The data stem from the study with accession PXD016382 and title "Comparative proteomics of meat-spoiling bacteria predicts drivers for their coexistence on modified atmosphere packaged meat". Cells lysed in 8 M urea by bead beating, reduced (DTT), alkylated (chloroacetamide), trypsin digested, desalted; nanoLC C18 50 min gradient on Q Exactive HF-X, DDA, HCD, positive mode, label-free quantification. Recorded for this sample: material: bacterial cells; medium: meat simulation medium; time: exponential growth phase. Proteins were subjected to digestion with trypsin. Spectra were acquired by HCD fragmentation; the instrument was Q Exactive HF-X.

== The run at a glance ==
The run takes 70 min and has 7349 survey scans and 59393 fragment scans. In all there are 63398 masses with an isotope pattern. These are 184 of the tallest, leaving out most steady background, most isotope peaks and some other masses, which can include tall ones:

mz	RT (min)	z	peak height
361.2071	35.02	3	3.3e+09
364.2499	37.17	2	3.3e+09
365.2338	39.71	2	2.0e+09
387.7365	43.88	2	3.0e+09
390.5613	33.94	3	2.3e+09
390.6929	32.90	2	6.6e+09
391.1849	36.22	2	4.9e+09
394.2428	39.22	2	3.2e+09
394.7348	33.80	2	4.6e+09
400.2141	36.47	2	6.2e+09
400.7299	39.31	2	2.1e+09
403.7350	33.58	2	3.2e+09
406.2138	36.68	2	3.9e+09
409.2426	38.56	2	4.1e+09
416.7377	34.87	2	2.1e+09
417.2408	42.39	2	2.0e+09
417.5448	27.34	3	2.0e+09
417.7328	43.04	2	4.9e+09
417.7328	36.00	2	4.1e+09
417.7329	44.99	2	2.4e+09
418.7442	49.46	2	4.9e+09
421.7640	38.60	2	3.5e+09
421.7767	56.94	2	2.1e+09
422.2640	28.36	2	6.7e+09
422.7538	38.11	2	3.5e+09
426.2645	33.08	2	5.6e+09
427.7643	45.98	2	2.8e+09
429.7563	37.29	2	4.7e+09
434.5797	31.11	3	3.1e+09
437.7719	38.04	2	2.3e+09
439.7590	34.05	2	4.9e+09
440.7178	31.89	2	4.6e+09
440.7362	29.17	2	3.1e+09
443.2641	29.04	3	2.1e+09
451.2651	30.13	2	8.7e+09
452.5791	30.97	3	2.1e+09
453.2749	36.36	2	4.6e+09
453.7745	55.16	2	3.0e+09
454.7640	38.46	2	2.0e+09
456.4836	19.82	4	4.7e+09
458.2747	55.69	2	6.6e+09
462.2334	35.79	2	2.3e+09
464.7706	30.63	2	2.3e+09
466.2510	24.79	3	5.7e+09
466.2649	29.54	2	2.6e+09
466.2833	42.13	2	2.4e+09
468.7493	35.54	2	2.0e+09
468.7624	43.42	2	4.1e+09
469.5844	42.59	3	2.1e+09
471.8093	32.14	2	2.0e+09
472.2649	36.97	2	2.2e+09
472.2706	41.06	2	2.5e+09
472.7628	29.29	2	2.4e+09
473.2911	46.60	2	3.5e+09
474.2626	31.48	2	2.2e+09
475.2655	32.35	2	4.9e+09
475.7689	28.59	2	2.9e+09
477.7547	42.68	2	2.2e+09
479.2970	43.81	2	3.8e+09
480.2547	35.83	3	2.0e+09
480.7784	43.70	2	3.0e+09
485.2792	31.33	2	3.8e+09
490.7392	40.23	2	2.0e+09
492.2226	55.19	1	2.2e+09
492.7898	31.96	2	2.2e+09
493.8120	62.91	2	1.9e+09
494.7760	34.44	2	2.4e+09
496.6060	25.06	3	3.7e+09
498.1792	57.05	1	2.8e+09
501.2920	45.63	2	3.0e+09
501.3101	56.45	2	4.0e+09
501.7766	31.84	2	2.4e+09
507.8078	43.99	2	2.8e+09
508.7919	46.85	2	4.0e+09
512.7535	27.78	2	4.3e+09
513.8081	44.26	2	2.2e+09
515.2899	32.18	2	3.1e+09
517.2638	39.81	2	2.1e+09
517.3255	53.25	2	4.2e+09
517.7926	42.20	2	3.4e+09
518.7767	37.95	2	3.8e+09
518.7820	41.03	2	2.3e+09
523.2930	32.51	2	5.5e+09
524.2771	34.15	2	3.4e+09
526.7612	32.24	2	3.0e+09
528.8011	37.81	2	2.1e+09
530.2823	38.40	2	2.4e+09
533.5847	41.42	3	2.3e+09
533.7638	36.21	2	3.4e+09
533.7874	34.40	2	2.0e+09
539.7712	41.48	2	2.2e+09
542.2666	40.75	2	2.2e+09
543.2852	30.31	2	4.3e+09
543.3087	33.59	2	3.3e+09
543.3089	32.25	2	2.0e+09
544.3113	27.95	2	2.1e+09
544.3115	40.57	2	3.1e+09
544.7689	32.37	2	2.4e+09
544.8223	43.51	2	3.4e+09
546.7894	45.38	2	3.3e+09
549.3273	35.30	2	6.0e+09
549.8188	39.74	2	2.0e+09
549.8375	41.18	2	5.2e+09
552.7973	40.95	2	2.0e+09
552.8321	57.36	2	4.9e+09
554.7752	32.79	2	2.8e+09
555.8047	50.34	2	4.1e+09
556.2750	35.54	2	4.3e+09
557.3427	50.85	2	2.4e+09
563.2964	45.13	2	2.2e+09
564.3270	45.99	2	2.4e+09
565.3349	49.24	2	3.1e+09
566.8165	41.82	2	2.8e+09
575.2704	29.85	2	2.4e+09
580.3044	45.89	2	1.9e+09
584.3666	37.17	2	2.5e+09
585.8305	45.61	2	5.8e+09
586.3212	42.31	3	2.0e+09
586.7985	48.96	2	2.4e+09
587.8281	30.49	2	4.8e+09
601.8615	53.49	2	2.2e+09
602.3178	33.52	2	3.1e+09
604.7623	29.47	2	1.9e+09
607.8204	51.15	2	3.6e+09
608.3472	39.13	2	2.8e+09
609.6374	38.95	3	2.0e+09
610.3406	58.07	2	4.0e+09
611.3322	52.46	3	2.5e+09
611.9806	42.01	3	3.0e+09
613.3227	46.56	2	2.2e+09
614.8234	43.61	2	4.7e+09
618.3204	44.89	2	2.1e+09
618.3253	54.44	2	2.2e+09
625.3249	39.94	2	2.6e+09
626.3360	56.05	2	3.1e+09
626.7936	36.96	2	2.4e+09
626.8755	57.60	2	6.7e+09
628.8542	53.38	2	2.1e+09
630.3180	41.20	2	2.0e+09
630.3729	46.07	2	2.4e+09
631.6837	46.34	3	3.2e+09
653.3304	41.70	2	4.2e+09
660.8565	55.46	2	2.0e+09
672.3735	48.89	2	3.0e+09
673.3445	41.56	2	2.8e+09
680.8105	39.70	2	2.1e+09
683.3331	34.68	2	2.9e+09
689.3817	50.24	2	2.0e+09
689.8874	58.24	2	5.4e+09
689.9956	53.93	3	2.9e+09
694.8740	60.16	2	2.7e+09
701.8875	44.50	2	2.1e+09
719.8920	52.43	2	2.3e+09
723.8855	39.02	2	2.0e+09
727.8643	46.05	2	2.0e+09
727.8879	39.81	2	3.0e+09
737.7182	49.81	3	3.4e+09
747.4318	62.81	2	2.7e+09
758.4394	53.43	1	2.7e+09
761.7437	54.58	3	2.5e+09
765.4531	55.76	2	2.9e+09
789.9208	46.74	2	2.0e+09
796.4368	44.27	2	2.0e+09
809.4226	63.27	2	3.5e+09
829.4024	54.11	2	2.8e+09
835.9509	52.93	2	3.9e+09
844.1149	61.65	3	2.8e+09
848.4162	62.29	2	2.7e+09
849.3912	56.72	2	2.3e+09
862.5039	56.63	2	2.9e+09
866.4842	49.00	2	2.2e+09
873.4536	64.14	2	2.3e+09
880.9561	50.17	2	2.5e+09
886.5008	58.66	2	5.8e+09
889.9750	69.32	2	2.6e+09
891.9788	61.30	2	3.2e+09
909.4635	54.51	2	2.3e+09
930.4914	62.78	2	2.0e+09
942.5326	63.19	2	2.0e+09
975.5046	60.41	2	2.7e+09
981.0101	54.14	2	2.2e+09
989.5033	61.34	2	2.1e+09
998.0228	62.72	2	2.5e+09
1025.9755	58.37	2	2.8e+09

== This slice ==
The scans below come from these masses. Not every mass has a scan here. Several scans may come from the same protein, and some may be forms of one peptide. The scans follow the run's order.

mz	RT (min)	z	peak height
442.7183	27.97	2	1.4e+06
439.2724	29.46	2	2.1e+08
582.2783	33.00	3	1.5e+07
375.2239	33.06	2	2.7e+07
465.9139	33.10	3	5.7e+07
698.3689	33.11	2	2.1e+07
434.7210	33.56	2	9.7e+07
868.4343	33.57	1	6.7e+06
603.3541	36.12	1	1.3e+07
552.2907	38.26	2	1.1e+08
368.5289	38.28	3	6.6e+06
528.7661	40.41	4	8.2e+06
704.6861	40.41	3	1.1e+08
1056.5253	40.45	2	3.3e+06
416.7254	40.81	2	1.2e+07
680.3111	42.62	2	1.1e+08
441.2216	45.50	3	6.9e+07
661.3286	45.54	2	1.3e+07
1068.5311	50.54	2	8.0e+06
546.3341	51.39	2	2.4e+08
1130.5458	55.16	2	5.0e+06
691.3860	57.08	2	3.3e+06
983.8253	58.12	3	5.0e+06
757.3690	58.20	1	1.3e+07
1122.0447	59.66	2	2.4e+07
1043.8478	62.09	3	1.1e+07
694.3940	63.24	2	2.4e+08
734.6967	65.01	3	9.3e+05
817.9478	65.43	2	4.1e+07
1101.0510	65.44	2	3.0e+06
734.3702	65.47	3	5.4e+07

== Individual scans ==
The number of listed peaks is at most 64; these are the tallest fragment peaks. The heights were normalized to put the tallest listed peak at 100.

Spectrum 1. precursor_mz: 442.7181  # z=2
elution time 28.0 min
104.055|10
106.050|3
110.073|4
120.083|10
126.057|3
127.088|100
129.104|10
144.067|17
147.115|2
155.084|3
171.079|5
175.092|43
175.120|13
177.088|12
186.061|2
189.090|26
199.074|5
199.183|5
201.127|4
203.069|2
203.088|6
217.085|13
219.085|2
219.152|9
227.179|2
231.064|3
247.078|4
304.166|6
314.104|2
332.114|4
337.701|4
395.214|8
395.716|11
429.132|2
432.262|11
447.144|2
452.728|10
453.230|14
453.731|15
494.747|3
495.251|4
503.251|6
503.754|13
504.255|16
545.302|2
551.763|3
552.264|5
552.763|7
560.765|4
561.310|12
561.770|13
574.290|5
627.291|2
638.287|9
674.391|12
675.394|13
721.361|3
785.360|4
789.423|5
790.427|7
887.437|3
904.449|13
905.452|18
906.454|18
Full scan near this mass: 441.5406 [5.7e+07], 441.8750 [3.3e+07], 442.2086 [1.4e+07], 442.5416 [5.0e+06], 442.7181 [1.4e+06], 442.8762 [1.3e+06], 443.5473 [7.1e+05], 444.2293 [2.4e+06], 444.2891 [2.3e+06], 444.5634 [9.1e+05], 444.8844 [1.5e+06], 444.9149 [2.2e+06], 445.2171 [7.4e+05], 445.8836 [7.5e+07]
Peaks accounted for:
m/z 104.055: immonium M
m/z 120.083: immonium F
m/z 147.115: y1
m/z 219.152: a2
m/z 304.166: b3
m/z 638.287: y6
m/z 785.360: y7
Match: VFGEM[Oxidation]ASK - highly likely, 90%
From: Isoleucine--tRNA ligase (ileS, A0ABP2B3B0)

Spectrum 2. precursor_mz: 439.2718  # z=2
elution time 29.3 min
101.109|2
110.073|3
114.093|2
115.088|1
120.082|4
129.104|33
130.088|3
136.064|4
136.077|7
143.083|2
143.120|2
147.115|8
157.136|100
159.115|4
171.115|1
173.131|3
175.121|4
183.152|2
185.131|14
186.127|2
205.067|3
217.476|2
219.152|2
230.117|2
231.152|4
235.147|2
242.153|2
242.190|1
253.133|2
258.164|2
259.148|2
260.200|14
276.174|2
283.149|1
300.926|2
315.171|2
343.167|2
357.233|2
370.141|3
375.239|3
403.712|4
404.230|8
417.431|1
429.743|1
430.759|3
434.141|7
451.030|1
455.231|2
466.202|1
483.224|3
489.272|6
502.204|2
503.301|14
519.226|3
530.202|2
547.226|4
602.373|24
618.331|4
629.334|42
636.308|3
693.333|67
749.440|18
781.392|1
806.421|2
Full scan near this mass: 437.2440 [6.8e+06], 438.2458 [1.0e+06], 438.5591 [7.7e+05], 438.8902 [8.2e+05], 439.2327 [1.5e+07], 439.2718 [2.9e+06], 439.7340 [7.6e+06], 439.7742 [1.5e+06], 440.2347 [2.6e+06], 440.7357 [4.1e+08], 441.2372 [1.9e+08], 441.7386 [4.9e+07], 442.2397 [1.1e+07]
Peaks accounted for:
m/z 101.109: a1
m/z 120.082: immonium F
m/z 175.121: y1
m/z 258.164: b2-H2O
m/z 259.148: b2-NH3
m/z 276.174: b2
m/z 357.233: b3-H2O
m/z 404.230: y4
m/z 430.759: parent-NH3++
m/z 503.301: y5
m/z 602.373: y6
m/z 749.440: y7
Match: KFVVATGR - almost certain, 98%
From: Isoleucine--tRNA ligase (ileS, A0ABP2B3B0)

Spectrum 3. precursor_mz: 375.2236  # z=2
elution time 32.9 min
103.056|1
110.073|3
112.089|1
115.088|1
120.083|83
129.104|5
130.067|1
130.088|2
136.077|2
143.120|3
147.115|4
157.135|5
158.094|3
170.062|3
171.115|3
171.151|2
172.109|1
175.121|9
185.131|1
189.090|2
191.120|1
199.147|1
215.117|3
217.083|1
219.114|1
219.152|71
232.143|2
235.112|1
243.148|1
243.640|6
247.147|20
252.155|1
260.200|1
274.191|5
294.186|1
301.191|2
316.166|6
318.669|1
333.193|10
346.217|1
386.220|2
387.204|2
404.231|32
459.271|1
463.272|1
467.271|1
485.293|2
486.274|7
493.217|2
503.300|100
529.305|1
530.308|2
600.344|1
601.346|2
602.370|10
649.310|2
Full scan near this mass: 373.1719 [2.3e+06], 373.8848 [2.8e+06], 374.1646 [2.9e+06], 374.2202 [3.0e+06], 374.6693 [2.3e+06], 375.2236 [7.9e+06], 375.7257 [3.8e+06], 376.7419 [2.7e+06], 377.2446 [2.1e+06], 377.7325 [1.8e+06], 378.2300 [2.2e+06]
Compared with scan 2, this peptide measures about 128.10 Da lighter. The peaks in common include that scan's y1, y4, y5 and y6.
Peaks accounted for:
m/z 112.089: immonium R-NH3
m/z 120.083: immonium F
m/z 143.120: internal VA-CO
m/z 158.094: y1-NH3
m/z 171.115: internal VA
m/z 171.151: internal VV-CO
m/z 175.121: y1
m/z 199.147: internal VV
m/z 215.117: y2-NH3
m/z 219.152: a2
m/z 232.143: y2
m/z 243.148: y5-H2O++
m/z 243.640: y5-NH3++
m/z 247.147: b2
m/z 252.155: y5++
m/z 316.166: y3-NH3
m/z 333.193: y3
m/z 346.217: b3
m/z 386.220: y4-H2O
m/z 387.204: y4-NH3
m/z 404.231: y4
m/z 485.293: y5-H2O
m/z 486.274: y5-NH3
m/z 503.300: y5
m/z 602.370: y6
Match: FVVATGR - almost certain, 99%
From: Isoleucine--tRNA ligase (ileS, A0ABP2B3B0)

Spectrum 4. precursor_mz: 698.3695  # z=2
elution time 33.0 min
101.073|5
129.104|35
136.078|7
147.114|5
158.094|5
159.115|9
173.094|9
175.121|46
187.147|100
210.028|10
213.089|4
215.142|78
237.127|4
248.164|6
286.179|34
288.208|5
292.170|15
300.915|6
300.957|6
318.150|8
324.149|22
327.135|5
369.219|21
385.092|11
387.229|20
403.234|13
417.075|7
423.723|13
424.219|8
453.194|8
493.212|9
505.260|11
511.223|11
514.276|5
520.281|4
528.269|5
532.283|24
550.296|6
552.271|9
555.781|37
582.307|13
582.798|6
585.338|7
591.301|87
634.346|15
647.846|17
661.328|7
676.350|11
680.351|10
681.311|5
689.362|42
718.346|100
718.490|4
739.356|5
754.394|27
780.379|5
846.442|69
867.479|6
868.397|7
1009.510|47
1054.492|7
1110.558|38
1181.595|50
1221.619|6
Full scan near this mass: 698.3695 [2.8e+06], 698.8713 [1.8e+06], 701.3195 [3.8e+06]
Peaks accounted for:
m/z 136.078: immonium Y
m/z 158.094: y1-NH3
m/z 173.094: internal AT
m/z 175.121: y1
m/z 187.147: a2
m/z 215.142: b2
m/z 286.179: b3
m/z 292.170: internal YK
m/z 369.219: b4-H2O
m/z 387.229: b4
m/z 403.234: y3
m/z 423.723: y7++
m/z 424.219: b8-NH3++
m/z 505.260: y8++
m/z 514.276: y4-H2O
m/z 532.283: y4
m/z 550.296: b5
m/z 555.781: y9++
m/z 591.301: y10++
m/z 647.846: y11++
m/z 661.328: y5
m/z 689.362: parent-H2O++
m/z 718.346: y6
m/z 846.442: y7
m/z 1009.510: y8
m/z 1110.558: y9
m/z 1181.595: y10
m/z 1221.619: b11
Match: TLATYKGEELDR - almost certain, 99%
From: Isoleucine--tRNA ligase (ileS, A0ABP2B3B0)

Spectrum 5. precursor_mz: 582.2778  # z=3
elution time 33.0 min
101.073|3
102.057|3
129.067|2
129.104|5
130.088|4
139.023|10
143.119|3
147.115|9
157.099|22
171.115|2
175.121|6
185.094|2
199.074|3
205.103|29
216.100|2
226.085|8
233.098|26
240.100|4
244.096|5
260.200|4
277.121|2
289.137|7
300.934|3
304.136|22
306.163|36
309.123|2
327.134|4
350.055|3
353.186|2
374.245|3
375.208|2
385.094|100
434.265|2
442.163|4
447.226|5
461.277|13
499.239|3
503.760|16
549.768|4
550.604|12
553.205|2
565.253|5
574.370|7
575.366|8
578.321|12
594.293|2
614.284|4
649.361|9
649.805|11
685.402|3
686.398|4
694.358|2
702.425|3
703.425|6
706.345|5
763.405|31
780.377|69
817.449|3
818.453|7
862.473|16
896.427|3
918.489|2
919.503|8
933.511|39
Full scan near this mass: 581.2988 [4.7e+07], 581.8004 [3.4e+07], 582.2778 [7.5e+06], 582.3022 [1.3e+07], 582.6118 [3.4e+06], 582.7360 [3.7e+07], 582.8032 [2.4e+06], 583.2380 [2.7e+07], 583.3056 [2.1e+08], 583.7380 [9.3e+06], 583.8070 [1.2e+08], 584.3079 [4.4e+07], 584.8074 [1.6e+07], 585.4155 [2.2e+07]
Peaks accounted for: nothing assigned
Match: unknown

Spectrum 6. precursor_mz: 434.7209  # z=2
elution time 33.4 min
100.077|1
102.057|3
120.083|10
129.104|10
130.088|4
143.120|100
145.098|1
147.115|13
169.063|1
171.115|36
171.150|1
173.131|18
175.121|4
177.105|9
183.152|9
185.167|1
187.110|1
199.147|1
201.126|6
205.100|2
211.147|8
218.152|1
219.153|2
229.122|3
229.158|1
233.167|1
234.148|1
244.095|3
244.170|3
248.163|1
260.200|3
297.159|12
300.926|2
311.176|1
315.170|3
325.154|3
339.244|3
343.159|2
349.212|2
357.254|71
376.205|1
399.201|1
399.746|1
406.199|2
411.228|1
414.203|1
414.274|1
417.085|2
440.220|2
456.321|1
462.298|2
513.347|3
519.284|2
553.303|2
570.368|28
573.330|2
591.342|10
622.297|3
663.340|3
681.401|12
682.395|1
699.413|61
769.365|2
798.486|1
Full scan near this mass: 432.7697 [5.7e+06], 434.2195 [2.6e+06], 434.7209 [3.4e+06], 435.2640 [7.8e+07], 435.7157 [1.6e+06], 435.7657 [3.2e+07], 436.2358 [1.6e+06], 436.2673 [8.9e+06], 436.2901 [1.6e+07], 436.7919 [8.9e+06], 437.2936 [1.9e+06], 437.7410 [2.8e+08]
Compared with scan 1, the neutral mass is about 15.99 Da lighter. Shared peaks include scan 1's y1. Moved by the same mass: scan 1's y6 to 622.297, y7 to 769.365.
Peaks accounted for:
m/z 102.057: immonium E
m/z 120.083: immonium F
m/z 129.104: y1-H2O
m/z 130.088: y1-NH3
m/z 147.115: y1
m/z 219.153: a2
m/z 234.148: y2
m/z 622.297: y6
m/z 769.365: y7
Match: VFGEMASK - highly likely, 90%
From: Isoleucine--tRNA ligase (ileS, A0ABP2B3B0)

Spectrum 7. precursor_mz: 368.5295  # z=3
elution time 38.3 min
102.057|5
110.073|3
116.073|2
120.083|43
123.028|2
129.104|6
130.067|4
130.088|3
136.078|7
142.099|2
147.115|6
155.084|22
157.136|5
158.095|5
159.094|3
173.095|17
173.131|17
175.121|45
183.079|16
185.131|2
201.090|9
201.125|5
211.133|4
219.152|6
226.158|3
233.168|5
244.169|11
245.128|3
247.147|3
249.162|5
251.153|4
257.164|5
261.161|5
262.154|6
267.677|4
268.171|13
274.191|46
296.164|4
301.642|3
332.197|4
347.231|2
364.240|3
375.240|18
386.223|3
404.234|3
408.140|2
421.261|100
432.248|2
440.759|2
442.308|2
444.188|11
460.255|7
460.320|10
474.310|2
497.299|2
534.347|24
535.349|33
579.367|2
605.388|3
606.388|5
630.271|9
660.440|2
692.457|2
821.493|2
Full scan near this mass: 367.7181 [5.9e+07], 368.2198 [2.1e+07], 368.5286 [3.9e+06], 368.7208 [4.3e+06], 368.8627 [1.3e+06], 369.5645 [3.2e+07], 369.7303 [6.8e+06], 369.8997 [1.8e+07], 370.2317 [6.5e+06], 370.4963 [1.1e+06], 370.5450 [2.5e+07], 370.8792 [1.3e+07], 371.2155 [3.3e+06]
Peaks accounted for:
m/z 158.095: y1-NH3
m/z 159.094: immonium W
m/z 175.121: y1
m/z 245.128: y2-NH3
m/z 262.154: y2
m/z 375.240: y3
m/z 444.188: b4
m/z 474.310: y4
m/z 630.271: b5
Match: DRGDWVISR - almost certain, 99%
From: Isoleucine--tRNA ligase (ileS, A0ABP2B3B0)

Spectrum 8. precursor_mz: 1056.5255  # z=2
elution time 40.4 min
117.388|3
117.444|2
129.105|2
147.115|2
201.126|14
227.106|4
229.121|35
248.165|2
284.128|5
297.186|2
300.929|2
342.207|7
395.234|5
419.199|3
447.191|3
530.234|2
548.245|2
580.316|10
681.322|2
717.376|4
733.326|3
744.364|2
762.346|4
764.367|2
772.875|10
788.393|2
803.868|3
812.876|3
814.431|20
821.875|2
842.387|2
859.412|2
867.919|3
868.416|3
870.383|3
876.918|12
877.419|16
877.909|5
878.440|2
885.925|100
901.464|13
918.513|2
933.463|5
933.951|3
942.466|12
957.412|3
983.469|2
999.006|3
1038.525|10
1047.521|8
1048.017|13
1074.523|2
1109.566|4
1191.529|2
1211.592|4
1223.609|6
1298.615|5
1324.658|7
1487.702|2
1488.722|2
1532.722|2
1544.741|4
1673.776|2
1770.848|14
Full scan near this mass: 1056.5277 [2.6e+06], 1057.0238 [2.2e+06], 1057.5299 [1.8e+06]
Peaks accounted for:
m/z 129.105: y1-H2O
m/z 147.115: y1
m/z 201.126: a2
m/z 227.106: internal PE
m/z 229.121: b2
m/z 248.165: y2
m/z 284.128: internal PEG
m/z 342.207: b3
m/z 395.234: y3
m/z 447.191: internal PEGY
m/z 548.245: internal PEGYT
m/z 580.316: y5
m/z 717.376: y6
m/z 744.364: y13++
m/z 764.367: y14-NH3++
m/z 772.875: y14++
m/z 788.393: b7
m/z 814.431: y7
m/z 859.412: b16++
m/z 876.918: y16-H2O++
m/z 877.419: y16-NH3++
m/z 885.925: y16++
m/z 901.464: y8
m/z 933.463: y17-H2O++
m/z 933.951: y17-NH3++
m/z 942.466: y17++
m/z 983.469: b18++
m/z 999.006: y18++
m/z 1038.525: y9
m/z 1047.521: parent-H2O++
m/z 1048.017: parent-NH3++
m/z 1074.523: b10
m/z 1109.566: y10
m/z 1211.592: b11
m/z 1223.609: y11
m/z 1298.615: b12
m/z 1324.658: y12
m/z 1532.722: b14
m/z 1544.741: y14
m/z 1673.776: y15
m/z 1770.848: y16
Match: DLLPEGYTNAHSPHGQFTK - almost certain, 99%
From: Isoleucine--tRNA ligase (ileS, A0ABP2B3B0)

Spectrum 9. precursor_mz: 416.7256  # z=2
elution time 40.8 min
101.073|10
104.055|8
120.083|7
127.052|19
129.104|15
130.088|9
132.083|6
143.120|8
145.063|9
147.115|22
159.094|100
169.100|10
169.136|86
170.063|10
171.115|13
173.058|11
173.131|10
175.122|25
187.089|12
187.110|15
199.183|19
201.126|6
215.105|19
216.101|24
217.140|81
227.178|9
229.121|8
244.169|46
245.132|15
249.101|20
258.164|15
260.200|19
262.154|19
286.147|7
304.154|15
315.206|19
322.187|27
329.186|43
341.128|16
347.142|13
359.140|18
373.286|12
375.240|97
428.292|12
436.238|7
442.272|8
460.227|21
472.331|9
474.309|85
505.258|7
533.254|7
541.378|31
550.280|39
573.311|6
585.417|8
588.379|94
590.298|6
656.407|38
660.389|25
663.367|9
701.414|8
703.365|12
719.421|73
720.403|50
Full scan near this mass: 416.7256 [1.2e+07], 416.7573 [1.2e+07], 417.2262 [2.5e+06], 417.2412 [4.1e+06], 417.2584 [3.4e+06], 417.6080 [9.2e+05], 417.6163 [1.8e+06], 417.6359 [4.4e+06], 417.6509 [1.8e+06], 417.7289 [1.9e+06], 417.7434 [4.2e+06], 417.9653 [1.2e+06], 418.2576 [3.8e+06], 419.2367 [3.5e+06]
Compared with scan 7, the neutral mass is about 271.13 Da lighter. Shared peaks include that scan's y1, y2, y3 and y4. Moved by the same mass: scan 7's b4 to 173.058 (b2 here), b5 to 359.140 (b3 here).
Peaks accounted for:
m/z 145.063: a2
m/z 159.094: immonium W
m/z 173.058: b2
m/z 175.122: y1
m/z 262.154: y2
m/z 322.187: y5-NH3++
m/z 341.128: b3-H2O
m/z 359.140: b3
m/z 375.240: y3
m/z 474.309: y4
m/z 660.389: y5
Match: GDWVISR - almost certain, 99%
From: Isoleucine--tRNA ligase (ileS, A0ABP2B3B0)
Likely interfering peptide: IMSQLIK/2 at m/z 416.76, with y1 147.115, y2 260.200, y3 373.286, b4 460.227, b5 573.311, y5 588.379, y6 719.421

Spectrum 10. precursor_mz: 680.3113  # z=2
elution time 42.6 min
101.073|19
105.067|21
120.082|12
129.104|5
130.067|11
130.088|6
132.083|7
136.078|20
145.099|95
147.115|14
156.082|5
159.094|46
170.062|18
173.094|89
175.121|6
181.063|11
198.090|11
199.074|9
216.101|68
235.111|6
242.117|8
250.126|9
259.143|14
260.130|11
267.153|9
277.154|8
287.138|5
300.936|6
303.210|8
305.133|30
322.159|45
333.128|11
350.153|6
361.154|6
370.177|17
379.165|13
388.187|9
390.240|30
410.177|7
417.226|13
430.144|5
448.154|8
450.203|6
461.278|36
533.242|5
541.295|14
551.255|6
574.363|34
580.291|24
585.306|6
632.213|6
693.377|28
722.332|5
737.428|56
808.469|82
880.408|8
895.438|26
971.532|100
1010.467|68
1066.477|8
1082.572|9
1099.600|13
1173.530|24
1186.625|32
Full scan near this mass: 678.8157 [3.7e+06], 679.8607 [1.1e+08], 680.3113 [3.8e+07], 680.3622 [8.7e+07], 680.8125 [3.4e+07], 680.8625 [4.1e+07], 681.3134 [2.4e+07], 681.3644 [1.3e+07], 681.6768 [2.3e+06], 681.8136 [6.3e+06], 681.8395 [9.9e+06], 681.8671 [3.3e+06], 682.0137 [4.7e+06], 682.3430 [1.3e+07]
Peaks accounted for:
m/z 101.073: immonium Q
m/z 136.078: immonium Y
m/z 159.094: immonium W
m/z 175.121: y1
m/z 322.159: a2
m/z 350.153: b2
m/z 417.226: y3
m/z 580.291: y4
m/z 693.377: y5
m/z 895.438: y7
m/z 1010.467: y8
m/z 1173.530: y9
Match: WYDSDLYNQR - almost certain, 99%
From: Isoleucine--tRNA ligase (ileS, A0ABP2B3B0)
Likely interfering peptide: TASQYAYLASGVK/2 at m/z 679.86, with y1 147.115, b2 173.094, b3 260.130, b4 388.187, y4 390.240, y5 461.278, b5 551.255, y6 574.363, y7 737.428, y8 808.469, y9 971.532, y11 1186.625

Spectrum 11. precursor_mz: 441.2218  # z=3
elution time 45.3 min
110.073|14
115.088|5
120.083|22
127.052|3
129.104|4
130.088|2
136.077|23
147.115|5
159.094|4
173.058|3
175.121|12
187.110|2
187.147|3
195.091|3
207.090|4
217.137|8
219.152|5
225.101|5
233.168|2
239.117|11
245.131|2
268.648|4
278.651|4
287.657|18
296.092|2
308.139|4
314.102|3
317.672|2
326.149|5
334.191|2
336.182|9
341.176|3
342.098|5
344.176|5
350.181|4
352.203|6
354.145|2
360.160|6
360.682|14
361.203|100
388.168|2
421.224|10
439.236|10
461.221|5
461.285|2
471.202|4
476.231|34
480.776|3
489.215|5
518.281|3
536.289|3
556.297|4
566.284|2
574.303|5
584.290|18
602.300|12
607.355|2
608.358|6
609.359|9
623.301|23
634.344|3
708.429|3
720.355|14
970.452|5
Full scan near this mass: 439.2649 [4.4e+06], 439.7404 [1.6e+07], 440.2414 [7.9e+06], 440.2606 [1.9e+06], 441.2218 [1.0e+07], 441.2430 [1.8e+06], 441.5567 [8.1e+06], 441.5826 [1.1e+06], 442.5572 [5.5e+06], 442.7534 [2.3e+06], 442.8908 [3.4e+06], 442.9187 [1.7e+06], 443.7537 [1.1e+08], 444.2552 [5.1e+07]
Peaks accounted for:
m/z 110.073: immonium H
m/z 120.083: immonium F
m/z 136.077: immonium Y
m/z 159.094: immonium W
m/z 175.121: y1
m/z 187.147: a2
m/z 207.090: internal HS-H2O
m/z 217.137: internal PF-CO
m/z 225.101: internal HS
m/z 239.117: internal TH
m/z 245.131: internal PF
m/z 308.139: internal THS-H2O
m/z 326.149: internal THS
m/z 334.191: b3-H2O
m/z 341.176: b6-H2O++
m/z 344.176: y2-NH3
m/z 350.181: b6++
m/z 352.203: b3
m/z 360.160: internal PFD
m/z 360.682: y5++
m/z 361.203: y2
m/z 388.168: internal HSY
m/z 421.224: b4-H2O
m/z 439.236: b4
m/z 476.231: y3
m/z 489.215: internal THSY
m/z 574.303: a5
m/z 584.290: b5-H2O
m/z 602.300: b5
m/z 623.301: y4
m/z 720.355: y5
m/z 970.452: y7
Match: ITHSYPFDWR - almost certain, 99%
From: Isoleucine--tRNA ligase (ileS, A0ABP2B3B0)

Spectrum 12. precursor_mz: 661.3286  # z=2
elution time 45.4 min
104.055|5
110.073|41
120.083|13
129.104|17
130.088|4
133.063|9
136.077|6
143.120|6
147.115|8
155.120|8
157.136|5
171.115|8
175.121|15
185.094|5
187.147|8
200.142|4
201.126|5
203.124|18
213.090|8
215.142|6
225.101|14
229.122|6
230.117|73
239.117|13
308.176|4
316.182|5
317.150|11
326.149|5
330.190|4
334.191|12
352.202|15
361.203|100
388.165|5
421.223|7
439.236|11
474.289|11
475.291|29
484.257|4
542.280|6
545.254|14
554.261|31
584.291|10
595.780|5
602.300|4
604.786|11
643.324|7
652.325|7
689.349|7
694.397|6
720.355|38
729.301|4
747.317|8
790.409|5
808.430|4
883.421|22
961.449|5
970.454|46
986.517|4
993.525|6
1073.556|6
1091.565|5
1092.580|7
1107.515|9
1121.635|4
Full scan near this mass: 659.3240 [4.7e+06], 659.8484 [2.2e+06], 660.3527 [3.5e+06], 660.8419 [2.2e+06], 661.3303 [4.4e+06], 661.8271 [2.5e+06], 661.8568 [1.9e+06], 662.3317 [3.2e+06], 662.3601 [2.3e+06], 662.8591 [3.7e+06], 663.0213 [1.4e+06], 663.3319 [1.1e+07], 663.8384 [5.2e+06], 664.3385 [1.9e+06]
The same neutral mass as scan 11, at another charge and at about the same time. Recurring here: that scan's b3, b4, b5, y1, y2, y5 and y7.
Peaks accounted for:
m/z 110.073: immonium H
m/z 120.083: immonium F
m/z 136.077: immonium Y
m/z 175.121: y1
m/z 187.147: a2
m/z 215.142: b2
m/z 225.101: internal HS
m/z 239.117: internal TH
m/z 326.149: internal THS
m/z 334.191: b3-H2O
m/z 352.202: b3
m/z 361.203: y2
m/z 388.165: internal HSY
m/z 421.223: b4-H2O
m/z 439.236: b4
m/z 545.254: y8-H2O++
m/z 554.261: y8++
m/z 584.291: b5-H2O
m/z 595.780: y9-H2O++
m/z 602.300: b5
m/z 604.786: y9++
m/z 652.325: parent-H2O++
m/z 720.355: y5
m/z 883.421: y6
m/z 961.449: b8
m/z 970.454: y7
m/z 1107.515: y8
Match: ITHSYPFDWR - almost certain, 99%
From: Isoleucine--tRNA ligase (ileS, A0ABP2B3B0)

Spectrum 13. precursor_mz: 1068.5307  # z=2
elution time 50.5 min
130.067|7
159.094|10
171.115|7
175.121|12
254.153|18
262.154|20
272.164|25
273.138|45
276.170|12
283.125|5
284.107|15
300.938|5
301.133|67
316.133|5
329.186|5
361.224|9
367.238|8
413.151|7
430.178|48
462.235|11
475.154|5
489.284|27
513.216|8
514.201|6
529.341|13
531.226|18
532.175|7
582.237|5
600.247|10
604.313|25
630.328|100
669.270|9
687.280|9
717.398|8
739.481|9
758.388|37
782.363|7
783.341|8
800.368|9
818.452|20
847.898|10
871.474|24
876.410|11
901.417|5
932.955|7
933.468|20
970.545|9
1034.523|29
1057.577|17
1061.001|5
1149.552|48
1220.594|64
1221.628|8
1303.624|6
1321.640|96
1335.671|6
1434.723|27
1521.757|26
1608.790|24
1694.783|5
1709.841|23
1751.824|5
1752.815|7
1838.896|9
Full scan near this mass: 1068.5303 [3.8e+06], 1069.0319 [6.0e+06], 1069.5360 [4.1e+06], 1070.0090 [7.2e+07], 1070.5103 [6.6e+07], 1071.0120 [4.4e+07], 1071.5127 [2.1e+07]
Peaks accounted for:
m/z 171.115: b2
m/z 175.121: y1
m/z 254.153: b3-H2O
m/z 272.164: b3
m/z 276.170: y2
m/z 367.238: b4-H2O
m/z 462.235: y4
m/z 475.154: internal PDM[Oxidation]D
m/z 630.328: y6
m/z 758.388: y7
m/z 847.898: y15++
m/z 871.474: y8
m/z 876.410: y16++
m/z 932.955: y17++
m/z 970.545: y9
m/z 1057.577: y10
m/z 1335.671: y12
m/z 1694.783: y15
m/z 1751.824: y16
m/z 1752.815: y16 M+1
Match: GITLGPDM[Oxidation]DYSVIQPAGETR - almost certain, 99%
From: Isoleucine--tRNA ligase (ileS, A0ABP2B3B0)

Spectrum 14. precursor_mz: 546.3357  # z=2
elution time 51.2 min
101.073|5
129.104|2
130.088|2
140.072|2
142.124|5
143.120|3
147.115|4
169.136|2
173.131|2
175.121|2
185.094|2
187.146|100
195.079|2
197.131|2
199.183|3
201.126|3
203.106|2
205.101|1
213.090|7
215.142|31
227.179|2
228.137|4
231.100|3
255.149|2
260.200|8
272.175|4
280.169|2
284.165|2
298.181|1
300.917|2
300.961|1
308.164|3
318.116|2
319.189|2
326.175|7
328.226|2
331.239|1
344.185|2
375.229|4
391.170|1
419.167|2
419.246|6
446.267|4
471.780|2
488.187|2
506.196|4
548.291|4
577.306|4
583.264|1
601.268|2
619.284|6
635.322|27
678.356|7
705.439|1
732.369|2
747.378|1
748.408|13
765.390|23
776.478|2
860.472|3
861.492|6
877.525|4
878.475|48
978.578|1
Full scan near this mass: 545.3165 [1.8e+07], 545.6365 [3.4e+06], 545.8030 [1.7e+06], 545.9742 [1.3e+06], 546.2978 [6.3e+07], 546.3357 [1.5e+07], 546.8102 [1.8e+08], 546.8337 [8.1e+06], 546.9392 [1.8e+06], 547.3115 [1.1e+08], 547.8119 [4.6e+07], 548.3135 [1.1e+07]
Peaks accounted for:
m/z 129.104: y1-H2O
m/z 130.088: y1-NH3
m/z 147.115: y1
m/z 187.146: a2
m/z 197.131: b2-H2O
m/z 201.126: y2-NH3
m/z 215.142: b2
m/z 298.181: b3-H2O
m/z 331.239: y3
m/z 705.439: y6
m/z 776.478: y7
m/z 877.525: y8
m/z 978.578: y9
Match: LTTANLFLAK - almost certain, 99%
From: Isoleucine--tRNA ligase (ileS, A0ABP2B3B0)
Likely interfering peptide: TILSTMADIK/2 at m/z 546.81, with y2 260.200, b3 328.226, y3 375.229, y4 446.267, y5 577.306, y6 678.356, y7 765.390, y8 878.475

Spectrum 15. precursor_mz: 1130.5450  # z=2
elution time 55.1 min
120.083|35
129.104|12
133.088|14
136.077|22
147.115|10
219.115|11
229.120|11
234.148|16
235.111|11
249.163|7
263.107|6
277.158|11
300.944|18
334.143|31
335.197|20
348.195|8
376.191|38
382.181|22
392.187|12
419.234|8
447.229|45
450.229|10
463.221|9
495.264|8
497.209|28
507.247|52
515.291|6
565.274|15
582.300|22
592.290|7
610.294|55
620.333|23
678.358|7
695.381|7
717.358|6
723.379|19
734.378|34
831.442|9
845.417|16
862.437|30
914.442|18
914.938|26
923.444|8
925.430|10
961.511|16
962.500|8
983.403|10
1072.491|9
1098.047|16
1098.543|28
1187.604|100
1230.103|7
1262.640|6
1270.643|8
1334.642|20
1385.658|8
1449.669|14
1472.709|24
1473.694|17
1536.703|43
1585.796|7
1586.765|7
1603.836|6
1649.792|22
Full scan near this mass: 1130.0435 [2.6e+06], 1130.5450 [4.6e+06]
Peaks accounted for:
m/z 120.083: immonium F
m/z 129.104: y1-H2O
m/z 136.077: immonium Y
m/z 147.115: y1
m/z 219.115: internal FA
m/z 229.120: b2
m/z 234.148: y2
m/z 235.111: internal AY
m/z 249.163: internal YL-CO
m/z 263.107: internal DF
m/z 277.158: internal YL
m/z 334.143: internal DFA
m/z 335.197: y3
m/z 348.195: a3
m/z 376.191: b3
m/z 382.181: internal FAY
m/z 419.234: a4
m/z 447.229: b4
m/z 450.229: y4
m/z 495.264: internal FAYL
m/z 497.209: internal DFAY
m/z 507.247: y5
m/z 582.300: a5
m/z 592.290: b5-H2O
m/z 610.294: b5
m/z 620.333: y6
m/z 695.381: a6
m/z 723.379: b6
m/z 734.378: y7
m/z 845.417: y8-NH3
m/z 862.437: y8
m/z 961.511: y9
m/z 1098.047: parent-CH4SO++
m/z 1098.543: parent-CH4SO++ M+1
m/z 1187.604: y11
m/z 1270.643: y12-CH4SO
m/z 1334.642: y12
m/z 1449.669: y13
m/z 1472.709: y14-CH4SO
m/z 1536.703: y14
m/z 1585.796: y15-CH4SO
m/z 1649.792: y15
Match: LDFAYLSDM[Oxidation]PEVQNLGDTSK at M+1 - almost certain, 99%
From: a variant or close relative of Isoleucine--tRNA ligase (ileS, A0ABP2B3B0)

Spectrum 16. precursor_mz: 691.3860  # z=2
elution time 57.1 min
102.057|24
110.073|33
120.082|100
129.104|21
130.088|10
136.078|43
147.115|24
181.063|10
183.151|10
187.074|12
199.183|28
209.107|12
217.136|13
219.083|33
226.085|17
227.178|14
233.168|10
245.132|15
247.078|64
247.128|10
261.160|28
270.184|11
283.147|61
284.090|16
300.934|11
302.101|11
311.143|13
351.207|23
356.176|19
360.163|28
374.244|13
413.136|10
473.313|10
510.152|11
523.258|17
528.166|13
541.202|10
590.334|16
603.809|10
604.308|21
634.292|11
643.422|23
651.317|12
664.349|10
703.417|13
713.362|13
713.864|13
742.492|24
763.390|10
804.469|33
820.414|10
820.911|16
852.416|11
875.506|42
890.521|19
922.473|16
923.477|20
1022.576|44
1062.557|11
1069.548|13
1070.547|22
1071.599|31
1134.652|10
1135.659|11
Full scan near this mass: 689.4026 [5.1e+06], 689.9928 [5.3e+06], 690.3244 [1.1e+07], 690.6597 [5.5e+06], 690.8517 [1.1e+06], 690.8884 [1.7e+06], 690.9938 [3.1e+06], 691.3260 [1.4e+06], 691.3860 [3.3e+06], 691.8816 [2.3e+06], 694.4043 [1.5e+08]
Peaks accounted for:
m/z 120.082: immonium F
m/z 129.104: y1-H2O
m/z 130.088: y1-NH3
m/z 136.078: immonium Y
m/z 147.115: y1
m/z 261.160: y2
m/z 270.184: internal VGL
m/z 283.147: a2
m/z 311.143: b2
m/z 374.244: y3
m/z 473.313: y4
m/z 541.202: b4
m/z 643.422: y6
m/z 742.492: y7
Match: FYDDVVGLVINK - highly likely, 90%
From: Isoleucine--tRNA ligase (ileS, A0ABP2B3B0)
Likely interfering peptide: DMLFATLNTTVR/2 at m/z 691.37, with b2 247.078, b3 360.163, y5 590.334, y6 703.417, y7 804.469, y8 875.506, y9 1022.576, y10 1135.659

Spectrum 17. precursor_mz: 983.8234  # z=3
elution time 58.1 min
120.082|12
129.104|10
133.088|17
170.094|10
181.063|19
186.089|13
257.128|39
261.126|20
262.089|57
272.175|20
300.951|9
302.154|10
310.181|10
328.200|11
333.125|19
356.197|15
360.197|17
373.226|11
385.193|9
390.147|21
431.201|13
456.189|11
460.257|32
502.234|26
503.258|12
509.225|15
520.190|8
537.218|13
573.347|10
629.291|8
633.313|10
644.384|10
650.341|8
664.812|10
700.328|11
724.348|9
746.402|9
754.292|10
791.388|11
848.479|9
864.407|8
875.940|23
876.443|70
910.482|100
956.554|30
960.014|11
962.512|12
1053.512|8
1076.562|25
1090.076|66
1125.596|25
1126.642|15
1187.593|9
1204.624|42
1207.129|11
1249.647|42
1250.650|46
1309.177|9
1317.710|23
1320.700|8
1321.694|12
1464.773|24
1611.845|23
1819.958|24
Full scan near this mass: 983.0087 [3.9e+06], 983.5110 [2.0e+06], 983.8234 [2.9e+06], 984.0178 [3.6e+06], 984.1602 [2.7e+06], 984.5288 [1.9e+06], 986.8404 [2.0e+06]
Peaks accounted for:
m/z 120.082: immonium F
m/z 129.104: y1-H2O
m/z 262.089: b2
m/z 333.125: b3
m/z 360.197: internal PYV
m/z 390.147: b4
m/z 509.225: a5
m/z 520.190: b5-NH3
m/z 537.218: b5
m/z 754.292: b7-NH3
m/z 910.482: y16++
m/z 956.554: y8
m/z 960.014: y17++
m/z 1090.076: y19++
m/z 1125.596: y20++
m/z 1207.129: y21++
m/z 1309.177: y23++
m/z 1819.958: y16
Match: NM[Oxidation]AGFYAPYVPGWDTHGLPIEQQLTK - highly likely, 90%
From: Isoleucine--tRNA ligase (ileS, A0ABP2B3B0)

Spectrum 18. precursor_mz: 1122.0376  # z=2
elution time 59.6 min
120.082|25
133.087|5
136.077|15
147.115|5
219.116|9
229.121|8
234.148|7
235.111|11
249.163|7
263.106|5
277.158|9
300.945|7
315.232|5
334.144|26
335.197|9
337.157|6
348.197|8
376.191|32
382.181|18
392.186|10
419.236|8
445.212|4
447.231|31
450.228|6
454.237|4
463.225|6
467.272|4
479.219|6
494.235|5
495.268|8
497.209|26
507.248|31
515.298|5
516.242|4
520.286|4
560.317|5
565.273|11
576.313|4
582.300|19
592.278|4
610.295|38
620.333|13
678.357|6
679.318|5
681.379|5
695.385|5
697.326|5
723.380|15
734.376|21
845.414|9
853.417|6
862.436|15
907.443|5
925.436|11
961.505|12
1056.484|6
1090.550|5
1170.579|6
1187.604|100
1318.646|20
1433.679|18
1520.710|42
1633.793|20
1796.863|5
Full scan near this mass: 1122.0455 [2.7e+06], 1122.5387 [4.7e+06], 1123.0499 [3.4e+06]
Peaks accounted for:
m/z 120.082: immonium F
m/z 136.077: immonium Y
m/z 147.115: y1
m/z 219.116: internal FA
m/z 229.121: b2
m/z 234.148: y2
m/z 235.111: internal AY
m/z 249.163: internal YL-CO
m/z 263.106: internal DF
m/z 277.158: internal YL
m/z 334.144: internal DFA
m/z 335.197: y3
m/z 348.197: a3
m/z 376.191: b3
m/z 382.181: internal FAY
m/z 419.236: a4
m/z 447.231: b4
m/z 450.228: y4
m/z 454.237: internal PEVQ
m/z 479.219: internal YLSD
m/z 495.268: internal FAYL
m/z 497.209: internal DFAY
m/z 507.248: y5
m/z 582.300: a5
m/z 592.278: b5-H2O
m/z 610.295: b5
m/z 620.333: y6
m/z 695.385: a6
m/z 723.380: b6
m/z 734.376: y7
m/z 845.414: y8-NH3
m/z 862.436: y8
m/z 925.436: b8
m/z 961.505: y9
m/z 1056.484: b9
m/z 1090.550: y10
m/z 1170.579: y11-NH3
m/z 1187.604: y11
m/z 1318.646: y12
m/z 1433.679: y13
m/z 1520.710: y14
m/z 1633.793: y15
m/z 1796.863: y16
Match: LDFAYLSDMPEVQNLGDTSK - highly likely, 90%
From: a variant or close relative of Isoleucine--tRNA ligase (ileS, A0ABP2B3B0)

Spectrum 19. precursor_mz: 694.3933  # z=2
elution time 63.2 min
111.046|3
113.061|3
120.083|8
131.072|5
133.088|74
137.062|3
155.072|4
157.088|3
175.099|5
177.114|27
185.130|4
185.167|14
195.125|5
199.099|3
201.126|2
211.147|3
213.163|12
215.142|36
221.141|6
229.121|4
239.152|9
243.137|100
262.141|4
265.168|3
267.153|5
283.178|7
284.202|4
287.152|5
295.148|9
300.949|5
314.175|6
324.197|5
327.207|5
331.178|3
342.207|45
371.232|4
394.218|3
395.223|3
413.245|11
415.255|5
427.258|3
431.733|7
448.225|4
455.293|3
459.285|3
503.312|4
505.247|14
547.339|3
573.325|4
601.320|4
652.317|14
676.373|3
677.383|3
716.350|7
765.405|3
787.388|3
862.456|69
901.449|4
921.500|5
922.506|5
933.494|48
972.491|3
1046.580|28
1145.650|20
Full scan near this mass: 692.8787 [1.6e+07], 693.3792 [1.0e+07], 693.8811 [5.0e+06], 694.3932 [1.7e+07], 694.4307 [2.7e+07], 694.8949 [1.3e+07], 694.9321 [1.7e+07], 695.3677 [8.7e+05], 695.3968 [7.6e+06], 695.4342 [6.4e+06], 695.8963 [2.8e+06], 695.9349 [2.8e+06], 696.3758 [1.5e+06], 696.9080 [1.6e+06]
Peaks accounted for:
m/z 120.083: immonium F
m/z 185.130: internal IA
m/z 185.167: internal VI-CO
m/z 201.126: internal EV-CO
m/z 211.147: internal PL
m/z 213.163: internal VI
m/z 215.142: a2
m/z 229.121: internal EV
m/z 243.137: b2
m/z 262.141: y2
m/z 284.202: internal VIA
m/z 324.197: b3-H2O
m/z 342.207: b3
m/z 413.245: internal EVIA
m/z 431.733: y7++
m/z 448.225: y3
m/z 455.293: b4
m/z 505.247: y4
m/z 573.325: y10++
m/z 601.320: internal PLFGW
m/z 652.317: y5
m/z 716.350: internal PLFGWD
m/z 765.405: y6
m/z 862.456: y7
m/z 933.494: y8
m/z 1046.580: y9
m/z 1145.650: y10
Match: LEVIAPLFGWDK - almost certain, 99%
From: Isoleucine--tRNA ligase (ileS, A0ABP2B3B0)

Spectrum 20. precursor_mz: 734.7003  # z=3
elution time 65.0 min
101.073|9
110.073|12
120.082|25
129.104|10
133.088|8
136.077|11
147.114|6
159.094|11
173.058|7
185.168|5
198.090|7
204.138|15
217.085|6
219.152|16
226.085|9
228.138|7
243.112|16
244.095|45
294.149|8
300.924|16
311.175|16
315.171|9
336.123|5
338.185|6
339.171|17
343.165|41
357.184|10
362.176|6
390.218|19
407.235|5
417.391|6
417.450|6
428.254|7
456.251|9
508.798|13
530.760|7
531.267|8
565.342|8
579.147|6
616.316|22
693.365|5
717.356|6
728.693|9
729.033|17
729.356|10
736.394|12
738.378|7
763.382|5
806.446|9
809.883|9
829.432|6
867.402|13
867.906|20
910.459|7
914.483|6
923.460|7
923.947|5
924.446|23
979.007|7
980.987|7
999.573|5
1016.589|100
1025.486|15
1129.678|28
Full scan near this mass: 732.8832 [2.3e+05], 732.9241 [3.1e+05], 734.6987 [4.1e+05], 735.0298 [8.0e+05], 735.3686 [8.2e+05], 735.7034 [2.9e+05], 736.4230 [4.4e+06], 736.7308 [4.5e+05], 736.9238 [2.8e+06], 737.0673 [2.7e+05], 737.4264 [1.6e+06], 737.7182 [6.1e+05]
Peaks accounted for:
m/z 101.073: a1
m/z 110.073: immonium H
m/z 120.082: immonium F
m/z 129.104: y1-H2O
m/z 147.114: y1
m/z 159.094: immonium W
m/z 204.138: y2
m/z 226.085: b2-NH3
m/z 243.112: b2
m/z 338.185: b3-H2O
m/z 339.171: b3-NH3
m/z 362.176: internal VN[Deamidated]F
m/z 390.218: y3
m/z 456.251: internal NILD
m/z 530.760: b9-H2O++
m/z 531.267: b9-H2O++ M+1
m/z 616.316: y5
m/z 728.693: parent-H2O+++
m/z 729.033: parent-H2O+++ M+1
m/z 763.382: y6
m/z 809.883: y13++
m/z 867.402: y14++
m/z 867.906: y14++ M+1
m/z 910.459: y7
m/z 923.460: b8-H2O
m/z 923.947: y15++
m/z 924.446: b8-NH3
m/z 1025.486: y8
Match: QNILDELDHVN[Deamidated]FFPEWGK - almost certain, 99%
From: Isoleucine--tRNA ligase (ileS, A0ABP2B3B0)

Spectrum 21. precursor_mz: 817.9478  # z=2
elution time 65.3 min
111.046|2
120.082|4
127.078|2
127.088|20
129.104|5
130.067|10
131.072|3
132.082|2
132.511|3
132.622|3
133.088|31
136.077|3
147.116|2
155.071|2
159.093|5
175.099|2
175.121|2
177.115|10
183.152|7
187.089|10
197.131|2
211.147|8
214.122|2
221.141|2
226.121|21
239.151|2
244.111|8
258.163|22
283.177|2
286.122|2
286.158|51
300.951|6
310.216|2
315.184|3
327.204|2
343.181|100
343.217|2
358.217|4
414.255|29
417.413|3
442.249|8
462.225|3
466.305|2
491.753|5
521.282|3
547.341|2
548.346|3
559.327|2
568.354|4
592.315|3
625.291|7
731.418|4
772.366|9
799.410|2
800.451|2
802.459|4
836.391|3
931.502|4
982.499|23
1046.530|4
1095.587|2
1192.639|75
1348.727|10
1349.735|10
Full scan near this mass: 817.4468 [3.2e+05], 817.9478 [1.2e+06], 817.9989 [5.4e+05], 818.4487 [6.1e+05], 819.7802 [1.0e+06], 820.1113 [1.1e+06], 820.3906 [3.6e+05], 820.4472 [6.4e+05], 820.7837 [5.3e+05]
Peaks accounted for:
m/z 120.082: immonium F
m/z 129.104: y1-H2O
m/z 136.077: immonium Y
m/z 147.116: y1
m/z 159.093: immonium W
m/z 183.152: internal PL-CO
m/z 197.131: internal VP
m/z 211.147: internal PL
m/z 244.111: internal WG
m/z 258.163: a2
m/z 286.158: b2
m/z 310.216: internal VPL
m/z 315.184: a3
m/z 343.181: b3
m/z 358.217: internal PIF
m/z 414.255: a4
m/z 442.249: b4
m/z 462.225: y4
m/z 491.753: y8++
m/z 521.282: internal PIFY
m/z 568.354: internal PLPIF
m/z 625.291: y5
m/z 731.418: internal PLPIFY
m/z 772.366: y6
m/z 982.499: y8
m/z 1095.587: y9
m/z 1192.639: y10
m/z 1348.727: y12
m/z 1349.735: y12 M+1
Match: VWGVPLPIFYAEDK at M+1 - almost certain, 99%
From: Isoleucine--tRNA ligase (ileS, A0ABP2B3B0)

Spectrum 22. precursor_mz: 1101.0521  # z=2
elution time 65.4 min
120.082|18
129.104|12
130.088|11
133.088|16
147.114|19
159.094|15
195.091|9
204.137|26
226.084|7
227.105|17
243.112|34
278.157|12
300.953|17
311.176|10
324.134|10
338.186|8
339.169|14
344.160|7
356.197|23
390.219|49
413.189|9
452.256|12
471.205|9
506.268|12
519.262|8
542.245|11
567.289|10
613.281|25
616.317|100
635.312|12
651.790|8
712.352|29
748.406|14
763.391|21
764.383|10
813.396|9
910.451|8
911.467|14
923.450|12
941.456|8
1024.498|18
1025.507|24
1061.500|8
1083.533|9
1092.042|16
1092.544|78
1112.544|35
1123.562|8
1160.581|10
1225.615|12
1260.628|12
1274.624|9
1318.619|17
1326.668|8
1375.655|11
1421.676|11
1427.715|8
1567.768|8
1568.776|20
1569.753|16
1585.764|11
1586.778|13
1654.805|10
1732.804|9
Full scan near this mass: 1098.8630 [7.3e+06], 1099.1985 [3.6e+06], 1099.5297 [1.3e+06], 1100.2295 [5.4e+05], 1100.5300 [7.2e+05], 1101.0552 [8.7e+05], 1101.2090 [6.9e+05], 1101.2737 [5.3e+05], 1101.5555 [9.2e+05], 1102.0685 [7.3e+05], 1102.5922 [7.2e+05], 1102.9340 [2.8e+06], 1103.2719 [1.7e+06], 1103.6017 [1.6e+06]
Against scan 20, the neutral mass is about 0.99 Da lighter. Recurring here: scan 20's b2, y1, y2, y3, y5, y6 and y7. Shifted by that mass, divided by the ion's charge: that scan's y8 to 1024.498, y15++ to 923.450.
Peaks accounted for:
m/z 120.082: immonium F
m/z 129.104: y1-H2O
m/z 130.088: y1-NH3
m/z 147.114: y1
m/z 159.094: immonium W
m/z 204.137: y2
m/z 226.084: b2-NH3
m/z 227.105: internal PE
m/z 243.112: b2
m/z 338.186: b3-H2O
m/z 339.169: b3-NH3
m/z 356.197: b3
m/z 390.219: y3
m/z 413.189: internal PEW
m/z 452.256: b4-NH3
m/z 519.262: y4
m/z 567.289: b5-NH3
m/z 616.317: y5
m/z 763.391: y6
m/z 910.451: y7
m/z 923.450: y15++
m/z 941.456: b8
m/z 1024.498: y8
m/z 1061.500: b9-NH3
m/z 1092.042: parent-H2O++
m/z 1092.544: parent-NH3++
m/z 1123.562: y9
m/z 1160.581: b10-NH3
m/z 1260.628: y10
m/z 1274.624: b11-NH3
m/z 1375.655: y11
m/z 1421.676: b12-NH3
m/z 1567.768: b13-H2O
m/z 1568.776: b13-NH3
m/z 1585.764: b13
m/z 1586.778: b13 M+1
m/z 1732.804: y14
Match: QNILDELDHVNFFPEWGK - almost certain, 99%
From: Isoleucine--tRNA ligase (ileS, A0ABP2B3B0)

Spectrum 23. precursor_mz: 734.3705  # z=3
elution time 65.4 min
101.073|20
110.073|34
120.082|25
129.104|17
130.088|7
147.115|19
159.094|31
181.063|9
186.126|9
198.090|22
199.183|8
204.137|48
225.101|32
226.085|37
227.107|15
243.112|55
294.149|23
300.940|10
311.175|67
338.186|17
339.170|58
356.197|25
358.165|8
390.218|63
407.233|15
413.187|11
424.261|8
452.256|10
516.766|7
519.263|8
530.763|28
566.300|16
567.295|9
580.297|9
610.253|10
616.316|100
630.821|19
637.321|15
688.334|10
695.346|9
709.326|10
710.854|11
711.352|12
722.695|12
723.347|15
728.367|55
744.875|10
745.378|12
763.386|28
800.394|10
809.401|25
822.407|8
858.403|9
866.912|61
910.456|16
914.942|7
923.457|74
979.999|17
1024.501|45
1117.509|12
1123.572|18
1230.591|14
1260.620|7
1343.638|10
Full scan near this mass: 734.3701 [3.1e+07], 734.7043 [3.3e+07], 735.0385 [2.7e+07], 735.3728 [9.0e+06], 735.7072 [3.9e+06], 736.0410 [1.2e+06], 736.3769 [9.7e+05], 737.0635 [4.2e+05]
The same neutral mass as scan 22, in a different charge state and at about the same time. The peaks in common include that scan's y4, y5, y6, y7, y8, y9, y10 and y15++.
Peaks accounted for:
m/z 101.073: a1
m/z 110.073: immonium H
m/z 120.082: immonium F
m/z 129.104: y1-H2O
m/z 130.088: y1-NH3
m/z 147.115: y1
m/z 159.094: immonium W
m/z 186.126: y2-H2O
m/z 204.137: y2
m/z 225.101: b2-H2O
m/z 226.085: b2-NH3
m/z 227.107: internal PE
m/z 243.112: b2
m/z 338.186: b3-H2O
m/z 339.170: b3-NH3
m/z 356.197: b3
m/z 358.165: internal LDE
m/z 390.218: y3
m/z 413.187: internal PEW
m/z 452.256: b4-NH3
m/z 519.263: y4
m/z 530.763: b9-H2O++
m/z 566.300: b5-H2O
m/z 580.297: b10-H2O++
m/z 616.316: y5
m/z 630.821: y10++
m/z 637.321: b11-H2O++
m/z 688.334: y11++
m/z 695.346: b6-H2O
m/z 710.854: b12-H2O++
m/z 711.352: b12-NH3++
m/z 728.367: parent-H2O+++
m/z 744.875: y12++
m/z 745.378: y6-H2O
m/z 763.386: y6
m/z 800.394: y13-H2O++
m/z 809.401: y13++
m/z 858.403: y14-NH3++
m/z 866.912: y14++
m/z 910.456: y7
m/z 914.942: y15-NH3++
m/z 923.457: y15++
m/z 979.999: y16++
m/z 1024.501: y8
m/z 1123.572: y9
m/z 1260.620: y10
Match: QNILDELDHVNFFPEWGK - almost certain, 99%
From: Isoleucine--tRNA ligase (ileS, A0ABP2B3B0)

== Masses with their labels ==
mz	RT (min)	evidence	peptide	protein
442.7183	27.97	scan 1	VFGEM[Oxidation]ASK	ileS
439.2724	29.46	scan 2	KFVVATGR	ileS
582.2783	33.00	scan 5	no label	-
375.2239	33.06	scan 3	FVVATGR	ileS
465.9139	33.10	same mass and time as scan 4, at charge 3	TLATYKGEELDR	ileS
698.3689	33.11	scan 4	TLATYKGEELDR	ileS
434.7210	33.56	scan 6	VFGEMASK	ileS
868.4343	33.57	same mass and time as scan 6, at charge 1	VFGEMASK	ileS
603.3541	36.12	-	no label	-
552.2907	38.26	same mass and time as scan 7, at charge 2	DRGDWVISR	ileS
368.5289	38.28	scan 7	DRGDWVISR	ileS
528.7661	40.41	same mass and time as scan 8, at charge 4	DLLPEGYTNAHSPHGQFTK	ileS
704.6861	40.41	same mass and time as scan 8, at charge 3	DLLPEGYTNAHSPHGQFTK	ileS
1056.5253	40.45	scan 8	DLLPEGYTNAHSPHGQFTK	ileS
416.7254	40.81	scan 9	GDWVISR	ileS
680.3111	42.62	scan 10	WYDSDLYNQR	ileS
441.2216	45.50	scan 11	ITHSYPFDWR	ileS
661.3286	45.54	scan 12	ITHSYPFDWR	ileS
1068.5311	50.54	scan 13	GITLGPDM[Oxidation]DYSVIQPAGETR	ileS
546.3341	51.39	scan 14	LTTANLFLAK	ileS
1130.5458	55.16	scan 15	LDFAYLSDM[Oxidation]PEVQNLGDTSK at M+1	a variant or close relative of ileS
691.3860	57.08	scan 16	FYDDVVGLVINK	ileS
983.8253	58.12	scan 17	NM[Oxidation]AGFYAPYVPGWDTHGLPIEQQLTK	ileS
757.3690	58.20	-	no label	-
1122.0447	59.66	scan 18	LDFAYLSDMPEVQNLGDTSK	a variant or close relative of ileS
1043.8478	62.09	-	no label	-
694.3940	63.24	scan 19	LEVIAPLFGWDK	ileS
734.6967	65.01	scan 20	QNILDELDHVN[Deamidated]FFPEWGK	ileS
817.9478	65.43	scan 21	VWGVPLPIFYAEDK at M+1	ileS
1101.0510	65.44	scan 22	QNILDELDHVNFFPEWGK	ileS
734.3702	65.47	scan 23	QNILDELDHVNFFPEWGK	ileS

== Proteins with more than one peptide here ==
- Scans 1, 2, 3, 4, 6, 7, 8, 9, 10, 11, 12, 13, 14, 15, 16, 17, 18, 19, 20, 21, 22 and 23: 17 peptides of Isoleucine--tRNA ligase (ileS, A0ABP2B3B0) or of its close relatives.